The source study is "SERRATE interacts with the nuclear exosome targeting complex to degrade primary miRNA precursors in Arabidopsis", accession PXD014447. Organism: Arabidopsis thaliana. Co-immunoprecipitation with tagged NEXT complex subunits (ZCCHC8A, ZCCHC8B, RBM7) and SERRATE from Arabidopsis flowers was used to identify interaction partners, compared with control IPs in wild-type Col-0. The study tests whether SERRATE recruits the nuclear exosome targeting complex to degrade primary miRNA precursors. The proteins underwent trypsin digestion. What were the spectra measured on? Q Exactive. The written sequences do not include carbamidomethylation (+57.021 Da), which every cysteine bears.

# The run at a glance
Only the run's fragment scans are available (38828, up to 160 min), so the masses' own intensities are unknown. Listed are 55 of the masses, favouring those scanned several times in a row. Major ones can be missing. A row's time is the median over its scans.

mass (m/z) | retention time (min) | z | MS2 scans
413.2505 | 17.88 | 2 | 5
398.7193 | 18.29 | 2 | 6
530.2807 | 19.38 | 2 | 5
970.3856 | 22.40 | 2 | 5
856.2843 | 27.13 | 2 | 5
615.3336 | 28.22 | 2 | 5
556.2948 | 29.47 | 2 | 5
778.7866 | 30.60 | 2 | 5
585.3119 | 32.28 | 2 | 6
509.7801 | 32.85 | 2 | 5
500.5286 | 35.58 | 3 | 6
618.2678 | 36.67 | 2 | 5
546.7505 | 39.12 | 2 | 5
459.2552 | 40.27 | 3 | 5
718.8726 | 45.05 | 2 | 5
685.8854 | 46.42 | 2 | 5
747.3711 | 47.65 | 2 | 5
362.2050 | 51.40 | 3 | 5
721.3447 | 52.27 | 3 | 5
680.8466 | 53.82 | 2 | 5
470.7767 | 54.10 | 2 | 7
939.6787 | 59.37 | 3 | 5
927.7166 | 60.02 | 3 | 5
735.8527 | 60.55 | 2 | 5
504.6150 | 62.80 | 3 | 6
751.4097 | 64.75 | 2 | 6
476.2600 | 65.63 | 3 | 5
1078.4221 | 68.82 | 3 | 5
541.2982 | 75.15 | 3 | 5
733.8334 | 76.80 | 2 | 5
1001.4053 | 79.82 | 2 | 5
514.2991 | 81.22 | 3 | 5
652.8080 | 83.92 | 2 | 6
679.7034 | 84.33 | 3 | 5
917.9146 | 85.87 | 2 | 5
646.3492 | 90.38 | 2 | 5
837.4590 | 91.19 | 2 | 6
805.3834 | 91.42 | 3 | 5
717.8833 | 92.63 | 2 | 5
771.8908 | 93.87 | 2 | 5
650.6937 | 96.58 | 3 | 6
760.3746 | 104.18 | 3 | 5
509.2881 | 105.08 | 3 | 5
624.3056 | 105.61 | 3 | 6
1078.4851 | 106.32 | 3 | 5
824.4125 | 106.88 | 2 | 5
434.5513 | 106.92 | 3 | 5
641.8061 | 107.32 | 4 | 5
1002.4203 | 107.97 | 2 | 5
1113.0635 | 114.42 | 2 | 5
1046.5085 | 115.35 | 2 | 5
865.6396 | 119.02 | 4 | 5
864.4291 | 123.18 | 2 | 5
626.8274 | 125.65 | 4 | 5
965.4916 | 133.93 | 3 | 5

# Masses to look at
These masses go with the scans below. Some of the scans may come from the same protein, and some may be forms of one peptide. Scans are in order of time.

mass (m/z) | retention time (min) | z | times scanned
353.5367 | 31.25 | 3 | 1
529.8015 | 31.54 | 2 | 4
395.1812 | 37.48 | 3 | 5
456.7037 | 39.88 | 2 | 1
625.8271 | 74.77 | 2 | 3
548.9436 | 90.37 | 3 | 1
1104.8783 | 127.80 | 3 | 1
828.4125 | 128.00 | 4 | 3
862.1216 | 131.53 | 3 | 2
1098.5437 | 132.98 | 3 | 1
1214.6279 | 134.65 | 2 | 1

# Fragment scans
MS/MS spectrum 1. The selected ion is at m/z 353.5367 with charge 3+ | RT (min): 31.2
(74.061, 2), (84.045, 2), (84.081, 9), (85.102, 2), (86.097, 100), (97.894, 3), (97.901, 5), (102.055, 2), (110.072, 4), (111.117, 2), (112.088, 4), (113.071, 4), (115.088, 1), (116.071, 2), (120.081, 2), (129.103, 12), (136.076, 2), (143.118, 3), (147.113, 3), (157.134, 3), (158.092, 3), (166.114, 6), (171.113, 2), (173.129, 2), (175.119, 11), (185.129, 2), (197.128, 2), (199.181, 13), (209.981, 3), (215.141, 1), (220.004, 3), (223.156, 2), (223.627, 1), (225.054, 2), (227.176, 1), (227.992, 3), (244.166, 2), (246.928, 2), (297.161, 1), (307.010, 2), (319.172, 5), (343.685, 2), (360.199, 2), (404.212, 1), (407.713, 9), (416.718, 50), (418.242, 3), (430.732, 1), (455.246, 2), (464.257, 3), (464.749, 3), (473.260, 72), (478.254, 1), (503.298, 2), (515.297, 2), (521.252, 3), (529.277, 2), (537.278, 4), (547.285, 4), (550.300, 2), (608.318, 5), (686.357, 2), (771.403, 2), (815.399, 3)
Peptide candidates: {"IIEREVGSR": 0.99}
Interpreted peaks:
m/z 175.119: y1+
m/z 319.172: y3+
m/z 418.242: y4+
m/z 547.285: y5+
m/z 416.718: y7++
m/z 473.260: y8++
m/z 227.176: b2+
m/z 158.092: y1-NH3+
m/z 529.277: y5-H2O+
m/z 686.357: y6-NH3+
m/z 343.685: y6-NH3++
m/z 815.399: y7-NH3+
m/z 407.713: y7-H2O++
m/z 464.257: y8-H2O++
m/z 464.749: y8-NH3++
m/z 199.181: a2+
m/z 84.045: immonium E-H2O
m/z 86.097: immonium L/I
m/z 102.055: immonium E
m/z 112.088: immonium R-NH3

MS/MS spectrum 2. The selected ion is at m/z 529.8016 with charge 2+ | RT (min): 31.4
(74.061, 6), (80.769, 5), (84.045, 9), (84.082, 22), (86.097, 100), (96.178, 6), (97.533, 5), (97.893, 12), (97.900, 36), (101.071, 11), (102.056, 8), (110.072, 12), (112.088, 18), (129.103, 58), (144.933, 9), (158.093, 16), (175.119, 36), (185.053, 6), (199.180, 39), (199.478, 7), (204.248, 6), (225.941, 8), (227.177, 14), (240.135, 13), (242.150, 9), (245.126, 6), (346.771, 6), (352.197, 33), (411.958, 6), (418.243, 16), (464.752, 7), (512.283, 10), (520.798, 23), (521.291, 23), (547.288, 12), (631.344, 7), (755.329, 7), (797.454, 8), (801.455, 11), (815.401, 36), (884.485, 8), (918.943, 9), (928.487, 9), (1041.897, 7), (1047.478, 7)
Same neutral mass as scan 1, in a different charge state and at about the same time. Recurring here: scan 1's b2+, y1+, y4+ and y5+.
Peptide candidates: {"IIEREVGSR": 0.99}
Interpreted peaks:
m/z 175.119: y1+
m/z 418.243: y4+
m/z 547.288: y5+
m/z 352.197: y6++
m/z 227.177: b2+
m/z 797.454: b7+
m/z 884.485: b8+
m/z 158.093: y1-NH3+
m/z 245.126: y2-NH3+
m/z 815.401: y7-NH3+
m/z 928.487: y8-NH3+
m/z 464.752: y8-NH3++
m/z 199.180: a2+
m/z 520.798: precursor-H2O++
m/z 521.291: precursor-NH3++
m/z 84.045: immonium E-H2O
m/z 86.097: immonium L/I
m/z 102.056: immonium E
m/z 112.088: immonium R-NH3

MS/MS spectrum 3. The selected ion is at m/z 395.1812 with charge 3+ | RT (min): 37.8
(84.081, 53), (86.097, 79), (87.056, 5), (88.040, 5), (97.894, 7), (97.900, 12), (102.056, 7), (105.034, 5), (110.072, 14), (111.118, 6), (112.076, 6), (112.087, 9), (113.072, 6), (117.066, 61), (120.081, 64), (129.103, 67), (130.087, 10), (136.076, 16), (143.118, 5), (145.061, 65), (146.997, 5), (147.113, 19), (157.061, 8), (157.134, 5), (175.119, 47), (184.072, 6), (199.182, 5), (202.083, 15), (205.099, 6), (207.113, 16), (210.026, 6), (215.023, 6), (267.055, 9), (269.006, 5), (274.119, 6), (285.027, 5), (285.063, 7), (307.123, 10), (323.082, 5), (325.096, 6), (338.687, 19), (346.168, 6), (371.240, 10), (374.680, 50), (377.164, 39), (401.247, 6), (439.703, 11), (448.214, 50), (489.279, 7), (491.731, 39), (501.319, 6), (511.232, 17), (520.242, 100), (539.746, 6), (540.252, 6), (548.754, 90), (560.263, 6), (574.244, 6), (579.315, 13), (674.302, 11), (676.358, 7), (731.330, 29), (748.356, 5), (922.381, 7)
Peptide candidates: {"SGGSFGGGMRDR": 0.99}
Interpreted peaks:
m/z 175.119: y1+
m/z 346.168: y6++
m/z 748.356: y7+
m/z 374.680: y7++
m/z 448.214: y8++
m/z 491.731: y9++
m/z 520.242: y10++
m/z 548.754: y11++
m/z 145.061: b2+
m/z 202.083: b3+
m/z 560.263: y4-NH3+
m/z 674.302: y6-NH3+
m/z 731.330: y7-NH3+
m/z 439.703: y8-NH3++
m/z 511.232: y10-H2O++
m/z 539.746: y11-H2O++
m/z 184.072: b3-H2O+
m/z 117.066: a2+
m/z 205.099: int. FG
m/z 88.040: immonium D
m/z 112.087: immonium R-NH3
m/z 120.081: immonium F
m/z 540.252: y11-H2O++ isotope

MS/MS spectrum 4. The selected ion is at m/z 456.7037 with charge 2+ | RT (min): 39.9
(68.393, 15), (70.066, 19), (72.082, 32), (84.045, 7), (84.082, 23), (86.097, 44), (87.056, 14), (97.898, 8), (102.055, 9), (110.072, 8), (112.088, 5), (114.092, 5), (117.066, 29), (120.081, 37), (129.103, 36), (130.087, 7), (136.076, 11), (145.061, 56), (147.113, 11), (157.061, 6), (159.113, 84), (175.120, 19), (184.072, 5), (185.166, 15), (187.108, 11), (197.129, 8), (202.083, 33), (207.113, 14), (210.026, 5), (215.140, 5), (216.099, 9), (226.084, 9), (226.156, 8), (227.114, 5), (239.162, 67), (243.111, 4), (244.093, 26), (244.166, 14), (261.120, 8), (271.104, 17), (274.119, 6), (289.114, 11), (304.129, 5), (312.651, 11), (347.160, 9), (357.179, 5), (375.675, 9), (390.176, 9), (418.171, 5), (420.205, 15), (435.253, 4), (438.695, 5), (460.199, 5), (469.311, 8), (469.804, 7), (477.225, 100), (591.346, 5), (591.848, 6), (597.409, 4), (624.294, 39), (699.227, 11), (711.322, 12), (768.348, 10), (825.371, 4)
Relative to scan 3, the neutral mass is about 271.13 Da lighter. Shared peaks include scan 3's b2+, b3+ and y1+. Moved by the same mass, divided by the ion's charge: that scan's y7+ to 477.225 (y5+ here), y8++ to 312.651 (y6++ here).
Peptide candidates: {"SGGSFGGGMR": 0.99}
Interpreted peaks:
m/z 175.120: y1+
m/z 420.205: y4+
m/z 477.225: y5+
m/z 624.294: y6+
m/z 312.651: y6++
m/z 711.322: y7+
m/z 768.348: y8+
m/z 825.371: y9+
m/z 145.061: b2+
m/z 202.083: b3+
m/z 289.114: b4+
m/z 460.199: y5-NH3+
m/z 347.160: y7-H2O++
m/z 375.675: y8-H2O++
m/z 184.072: b3-H2O+
m/z 271.104: b4-H2O+
m/z 418.171: b5-H2O+
m/z 117.066: a2+
m/z 261.120: a4+
m/z 112.088: immonium R-NH3
m/z 120.081: immonium F

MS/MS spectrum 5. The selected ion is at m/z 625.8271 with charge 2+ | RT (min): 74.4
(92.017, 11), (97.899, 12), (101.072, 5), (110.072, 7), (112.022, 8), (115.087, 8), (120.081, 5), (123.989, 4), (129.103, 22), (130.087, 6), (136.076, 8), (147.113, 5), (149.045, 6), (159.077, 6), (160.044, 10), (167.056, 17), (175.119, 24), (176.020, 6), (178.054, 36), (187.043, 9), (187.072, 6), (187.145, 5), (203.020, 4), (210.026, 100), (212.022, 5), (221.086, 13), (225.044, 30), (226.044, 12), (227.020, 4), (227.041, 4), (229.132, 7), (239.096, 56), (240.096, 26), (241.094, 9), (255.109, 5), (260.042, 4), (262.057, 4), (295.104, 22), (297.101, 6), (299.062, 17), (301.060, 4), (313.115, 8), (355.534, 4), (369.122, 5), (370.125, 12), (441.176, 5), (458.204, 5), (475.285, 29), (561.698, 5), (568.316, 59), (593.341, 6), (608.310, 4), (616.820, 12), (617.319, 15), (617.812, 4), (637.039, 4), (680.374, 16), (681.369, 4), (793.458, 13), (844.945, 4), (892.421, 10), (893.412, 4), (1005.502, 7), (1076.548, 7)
Peptide candidates: {"DADRLSYALAR": 0.99}
Interpreted peaks:
m/z 175.119: y1+
m/z 593.341: y5+
m/z 680.374: y6+
m/z 793.458: y7+
m/z 475.285: y8++
m/z 568.316: y10++
m/z 187.072: b2+
m/z 458.204: b4+
m/z 892.421: b8+
m/z 1005.502: b9+
m/z 1076.548: b10+
m/z 229.132: y2-NH3+
m/z 441.176: b4-NH3+
m/z 159.077: a2+
m/z 616.820: precursor-H2O++
m/z 617.319: precursor-NH3++
m/z 136.076: immonium Y

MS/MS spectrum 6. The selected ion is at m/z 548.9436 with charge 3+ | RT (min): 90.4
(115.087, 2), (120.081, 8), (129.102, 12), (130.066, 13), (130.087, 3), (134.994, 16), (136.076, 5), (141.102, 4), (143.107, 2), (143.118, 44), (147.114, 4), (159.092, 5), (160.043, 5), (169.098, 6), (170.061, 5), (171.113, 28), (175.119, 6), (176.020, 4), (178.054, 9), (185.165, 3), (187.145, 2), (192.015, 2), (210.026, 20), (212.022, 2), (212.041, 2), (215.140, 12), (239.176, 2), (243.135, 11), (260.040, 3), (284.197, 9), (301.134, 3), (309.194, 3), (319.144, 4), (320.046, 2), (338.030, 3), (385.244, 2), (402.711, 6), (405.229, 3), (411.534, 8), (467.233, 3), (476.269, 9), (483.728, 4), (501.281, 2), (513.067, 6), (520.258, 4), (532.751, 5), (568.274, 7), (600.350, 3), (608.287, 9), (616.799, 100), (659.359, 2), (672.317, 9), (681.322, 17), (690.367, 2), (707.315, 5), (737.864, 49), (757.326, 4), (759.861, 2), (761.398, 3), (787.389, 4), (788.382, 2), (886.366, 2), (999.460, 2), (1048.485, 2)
Peptide candidates: {"AVLEPAMEGRDMIGR": 0.99}
Interpreted peaks:
m/z 175.119: y1+
m/z 476.269: y4+
m/z 402.711: y7++
m/z 467.233: y8++
m/z 532.751: y9++
m/z 568.274: y10++
m/z 616.799: y11++
m/z 681.322: y12++
m/z 737.864: y13++
m/z 787.389: y14++
m/z 171.113: b2+
m/z 284.197: b3+
m/z 608.287: y11-NH3++
m/z 672.317: y12-H2O++
m/z 143.118: a2+
m/z 141.102: int. PA-CO
m/z 169.098: int. PA
m/z 215.140: int. LE-CO
m/z 243.135: int. LE

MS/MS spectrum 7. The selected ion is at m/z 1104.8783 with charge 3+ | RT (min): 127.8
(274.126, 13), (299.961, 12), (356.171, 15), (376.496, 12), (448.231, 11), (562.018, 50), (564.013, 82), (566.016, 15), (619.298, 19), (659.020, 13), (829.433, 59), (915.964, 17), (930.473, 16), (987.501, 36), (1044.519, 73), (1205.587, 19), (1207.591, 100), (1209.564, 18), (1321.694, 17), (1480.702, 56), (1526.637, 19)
Peptide candidates: {"QVEKEFRESAPSLDTICLYGGTPIGQQMR at M+2": 0.85}
Interpreted peaks:
m/z 619.298: y5+
m/z 829.433: y7+
m/z 930.473: y8+
m/z 987.501: y9+
m/z 1044.519: y10+
m/z 1207.591: y11+
m/z 1480.702: y13+
m/z 915.964: b16++

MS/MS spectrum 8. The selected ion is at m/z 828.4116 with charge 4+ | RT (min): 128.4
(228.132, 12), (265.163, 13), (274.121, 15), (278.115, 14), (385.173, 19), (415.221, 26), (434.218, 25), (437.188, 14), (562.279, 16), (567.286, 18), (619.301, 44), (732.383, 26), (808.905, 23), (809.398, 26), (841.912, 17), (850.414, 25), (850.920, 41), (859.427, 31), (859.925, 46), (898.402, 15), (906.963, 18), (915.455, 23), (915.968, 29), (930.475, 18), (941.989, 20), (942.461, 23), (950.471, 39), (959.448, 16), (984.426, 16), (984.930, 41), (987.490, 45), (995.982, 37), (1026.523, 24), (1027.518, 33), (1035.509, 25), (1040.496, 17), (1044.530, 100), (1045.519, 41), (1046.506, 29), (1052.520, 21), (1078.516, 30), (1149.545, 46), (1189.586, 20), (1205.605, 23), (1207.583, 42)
Peptide candidates: {"QVEKEFRESAPSLDTICLYGGTPIGQQMR": 0.99}
Interpreted peaks:
m/z 434.218: y3+
m/z 562.279: y4+
m/z 619.301: y5+
m/z 732.383: y6+
m/z 415.221: y7++
m/z 930.475: y8+
m/z 987.490: y9+
m/z 1044.530: y10+
m/z 1207.583: y11+
m/z 228.132: b2+
m/z 1046.506: b8+
m/z 567.286: b9++
m/z 808.905: b14++
m/z 859.427: b15++
m/z 915.968: b16++
m/z 995.982: b17++
m/z 1052.520: b18++
m/z 1026.523: y10-H2O+
m/z 1027.518: y10-NH3+
m/z 1189.586: y11-H2O+
m/z 1045.519: y19-NH3++
m/z 850.414: b15-H2O++
m/z 850.920: b15-NH3++
m/z 906.963: b16-H2O++
m/z 274.121: int. IC
m/z 278.115: int. YGG
m/z 385.173: int. ESAP
m/z 437.188: int. CLY
m/z 859.925: b15++ isotope

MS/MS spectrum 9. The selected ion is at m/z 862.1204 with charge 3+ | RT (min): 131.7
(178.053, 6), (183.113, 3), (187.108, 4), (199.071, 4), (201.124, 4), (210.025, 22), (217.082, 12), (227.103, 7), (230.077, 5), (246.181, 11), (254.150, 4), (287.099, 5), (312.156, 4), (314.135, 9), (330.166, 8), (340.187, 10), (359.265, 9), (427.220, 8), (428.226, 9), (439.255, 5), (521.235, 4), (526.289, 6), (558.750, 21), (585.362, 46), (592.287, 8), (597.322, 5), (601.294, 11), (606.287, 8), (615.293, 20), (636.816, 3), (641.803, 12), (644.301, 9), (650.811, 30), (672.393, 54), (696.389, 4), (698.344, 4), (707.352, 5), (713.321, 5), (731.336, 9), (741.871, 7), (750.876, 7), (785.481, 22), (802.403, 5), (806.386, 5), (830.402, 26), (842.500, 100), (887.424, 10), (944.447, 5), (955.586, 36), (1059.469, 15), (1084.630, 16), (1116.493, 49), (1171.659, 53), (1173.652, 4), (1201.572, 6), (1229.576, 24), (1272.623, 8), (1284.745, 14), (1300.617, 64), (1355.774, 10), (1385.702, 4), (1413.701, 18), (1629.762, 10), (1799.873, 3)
Peptide candidates: {"RVGDSESVGGDGLAISELGISPEIVK": 0.99}
Interpreted peaks:
m/z 246.181: y2+
m/z 359.265: y3+
m/z 585.362: y5+
m/z 672.393: y6+
m/z 785.481: y7+
m/z 842.500: y8+
m/z 955.586: y9+
m/z 1084.630: y10+
m/z 1171.659: y11+
m/z 1284.745: y12+
m/z 1355.774: y13+
m/z 428.226: b4+
m/z 644.301: b6+
m/z 731.336: b7+
m/z 830.402: b8+
m/z 887.424: b9+
m/z 944.447: b10+
m/z 1059.469: b11+
m/z 1116.493: b12+
m/z 558.750: b12++
m/z 1229.576: b13+
m/z 615.293: b13++
m/z 1300.617: b14+
m/z 650.811: b14++
m/z 1413.701: b15+
m/z 707.352: b15++
m/z 750.876: b16++
m/z 1629.762: b17+
m/z 1799.873: b19+
m/z 713.321: b7-H2O+
m/z 521.235: b11-H2O++
m/z 606.287: b13-H2O++
m/z 641.803: b14-H2O++
m/z 698.344: b15-H2O++
m/z 741.871: b16-H2O++
m/z 806.386: b17-H2O++
m/z 802.403: a8+
m/z 1272.623: a14+
m/z 1385.702: a15+
m/z 183.113: int. IS-H2O
m/z 187.108: int. SV
m/z 199.071: int. SE-H2O
m/z 201.124: int. IS
m/z 217.082: int. SE
m/z 227.103: int. PE
m/z 230.077: int. GGD
m/z 287.099: int. GGDG
m/z 312.156: int. ISE-H2O
m/z 314.135: int. SPE
m/z 330.166: int. ISE
m/z 340.187: int. PEI
m/z 427.220: int. ISPE
m/z 439.255: int. PEIV

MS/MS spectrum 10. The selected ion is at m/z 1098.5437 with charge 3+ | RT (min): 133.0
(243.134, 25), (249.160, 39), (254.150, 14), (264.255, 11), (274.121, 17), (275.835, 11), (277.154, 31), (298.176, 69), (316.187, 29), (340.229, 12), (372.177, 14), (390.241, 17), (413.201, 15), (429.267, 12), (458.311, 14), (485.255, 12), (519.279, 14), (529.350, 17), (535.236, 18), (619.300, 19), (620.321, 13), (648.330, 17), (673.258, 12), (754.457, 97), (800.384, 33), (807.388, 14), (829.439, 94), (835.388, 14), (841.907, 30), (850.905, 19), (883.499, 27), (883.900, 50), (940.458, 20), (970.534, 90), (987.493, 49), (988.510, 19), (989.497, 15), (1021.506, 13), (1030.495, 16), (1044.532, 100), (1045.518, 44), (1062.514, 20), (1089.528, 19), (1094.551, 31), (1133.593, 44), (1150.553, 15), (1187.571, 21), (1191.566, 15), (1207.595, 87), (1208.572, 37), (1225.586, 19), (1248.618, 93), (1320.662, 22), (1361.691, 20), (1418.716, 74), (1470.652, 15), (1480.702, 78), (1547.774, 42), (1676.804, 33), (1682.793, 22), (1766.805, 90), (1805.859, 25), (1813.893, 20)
Compared with scan 8, the neutral mass is about 17.01 Da lighter. Recurring here: that scan's y5+, y9+, y10+ and y11+. Shifted by that mass, divided by the ion's charge: that scan's b14++ to 800.384, b15++ to 850.905.
Peptide candidates: {"(pyro)-QVEKEFRESAPSLDTICLYGGTPIGQQMR": 0.90}
Interpreted peaks:
m/z 619.300: y5+
m/z 829.439: y7+
m/z 987.493: y9+
m/z 1044.532: y10+
m/z 1207.595: y11+
m/z 1320.662: y12+
m/z 1480.702: y13+
m/z 1089.528: y20++
m/z 1187.571: b10+
m/z 800.384: b14++
m/z 850.905: b15++
m/z 1813.893: b16+
m/z 485.255: y9-H2O++
m/z 1676.804: y15-H2O+
m/z 1045.518: y19-NH3++
m/z 1682.793: b15-H2O+
m/z 841.907: b15-H2O++
m/z 298.176: int. PSL
m/z 413.201: int. PSLD
Another precursor seems to contribute: YLLEEEGLDYSEPQAGLLR [z=2] - b2+ 277.154, b3+ 390.241, y4+ 458.311, b4+ 519.279, y7+ 754.457, y8+ 883.499, y9+ 970.534, y10+ 1133.593, y11+ 1248.618, y13+ 1418.716, y14+ 1547.774, y16+ 1805.859

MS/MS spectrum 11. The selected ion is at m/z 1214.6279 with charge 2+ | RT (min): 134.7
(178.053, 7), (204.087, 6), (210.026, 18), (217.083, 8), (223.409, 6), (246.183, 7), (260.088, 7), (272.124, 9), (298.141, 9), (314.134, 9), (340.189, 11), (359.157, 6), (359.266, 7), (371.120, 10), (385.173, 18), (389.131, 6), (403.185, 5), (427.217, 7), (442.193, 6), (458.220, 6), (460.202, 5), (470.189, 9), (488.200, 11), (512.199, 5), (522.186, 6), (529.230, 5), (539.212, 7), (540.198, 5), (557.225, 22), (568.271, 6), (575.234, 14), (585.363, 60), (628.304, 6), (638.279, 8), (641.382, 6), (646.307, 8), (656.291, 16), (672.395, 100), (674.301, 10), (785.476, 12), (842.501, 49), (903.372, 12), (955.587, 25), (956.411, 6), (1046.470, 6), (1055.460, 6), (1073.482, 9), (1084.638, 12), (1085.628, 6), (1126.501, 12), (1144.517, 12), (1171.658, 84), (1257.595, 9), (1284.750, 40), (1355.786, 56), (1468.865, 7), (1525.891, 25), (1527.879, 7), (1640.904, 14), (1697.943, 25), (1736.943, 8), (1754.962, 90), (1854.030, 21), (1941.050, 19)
Against scan 9, the neutral mass is about 156.10 Da lighter. The peaks in common include scan 9's y6+, y7+, y8+, y9+, y10+, y11+, y12+ and y13+. Moved by the same mass: scan 9's b4+ to 272.124 (b3+ here), b6+ to 488.200 (b5+ here), b7+ to 575.234 (b6+ here), b8+ to 674.301 (b7+ here), b11+ to 903.372 (b10+ here).
Peptide candidates: {"VGDSESVGGDGLAISELGISPEIVK": 0.99}
Interpreted peaks:
m/z 246.183: y2+
m/z 359.266: y3+
m/z 585.363: y5+
m/z 672.395: y6+
m/z 785.476: y7+
m/z 842.501: y8+
m/z 955.587: y9+
m/z 1084.638: y10+
m/z 1171.658: y11+
m/z 1284.750: y12+
m/z 1355.786: y13+
m/z 1468.865: y14+
m/z 1525.891: y15+
m/z 1640.904: y16+
m/z 1697.943: y17+
m/z 1754.962: y18+
m/z 1854.030: y19+
m/z 1941.050: y20+
m/z 272.124: b3+
m/z 359.157: b4+
m/z 488.200: b5+
m/z 575.234: b6+
m/z 674.301: b7+
m/z 903.372: b10+
m/z 1073.482: b12+
m/z 1144.517: b13+
m/z 1257.595: b14+
m/z 1736.943: y18-H2O+
m/z 470.189: b5-H2O+
m/z 557.225: b6-H2O+
m/z 656.291: b7-H2O+
m/z 1055.460: b12-H2O+
m/z 1126.501: b13-H2O+
m/z 646.307: a7+
m/z 217.083: int. SE
m/z 260.088: int. GDS
m/z 314.134: int. SPE
m/z 340.189: int. PEI
m/z 389.131: int. GDSE
m/z 403.185: int. SESV
m/z 427.217: int. ISPE

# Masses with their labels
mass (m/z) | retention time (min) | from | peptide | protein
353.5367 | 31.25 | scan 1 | IIEREVGSR | RH53
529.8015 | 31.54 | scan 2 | IIEREVGSR | RH53
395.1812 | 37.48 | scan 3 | SGGSFGGGMRDR | RH53
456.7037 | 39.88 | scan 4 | SGGSFGGGMR | RH53
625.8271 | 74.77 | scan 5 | DADRLSYALAR | RH53
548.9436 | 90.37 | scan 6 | AVLEPAMEGRDMIGR | RH53 (or a close relative)
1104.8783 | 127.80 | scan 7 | QVEKEFRESAPSLDTICLYGGTPIGQQMR at M+2 | RH53 (or a close relative)
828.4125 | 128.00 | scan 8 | QVEKEFRESAPSLDTICLYGGTPIGQQMR | RH53 (or a close relative)
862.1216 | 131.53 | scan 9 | RVGDSESVGGDGLAISELGISPEIVK | RH53
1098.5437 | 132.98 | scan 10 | (pyro)-QVEKEFRESAPSLDTICLYGGTPIGQQMR | RH53 (or a close relative)
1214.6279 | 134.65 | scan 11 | VGDSESVGGDGLAISELGISPEIVK | RH53

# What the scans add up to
- Scans 1, 2, 3, 4, 5, 6, 7, 8, 9, 10 and 11: 8 peptides of DEAD-box ATP-dependent RNA helicase 53, mitochondrial (RH53, Q9LUW5). These scans cover residues 92-117, 133-147, 193-221, 361-371, 462-470 and 494-505 of its 616 residues. 2 of the peptides could also come from a close relative.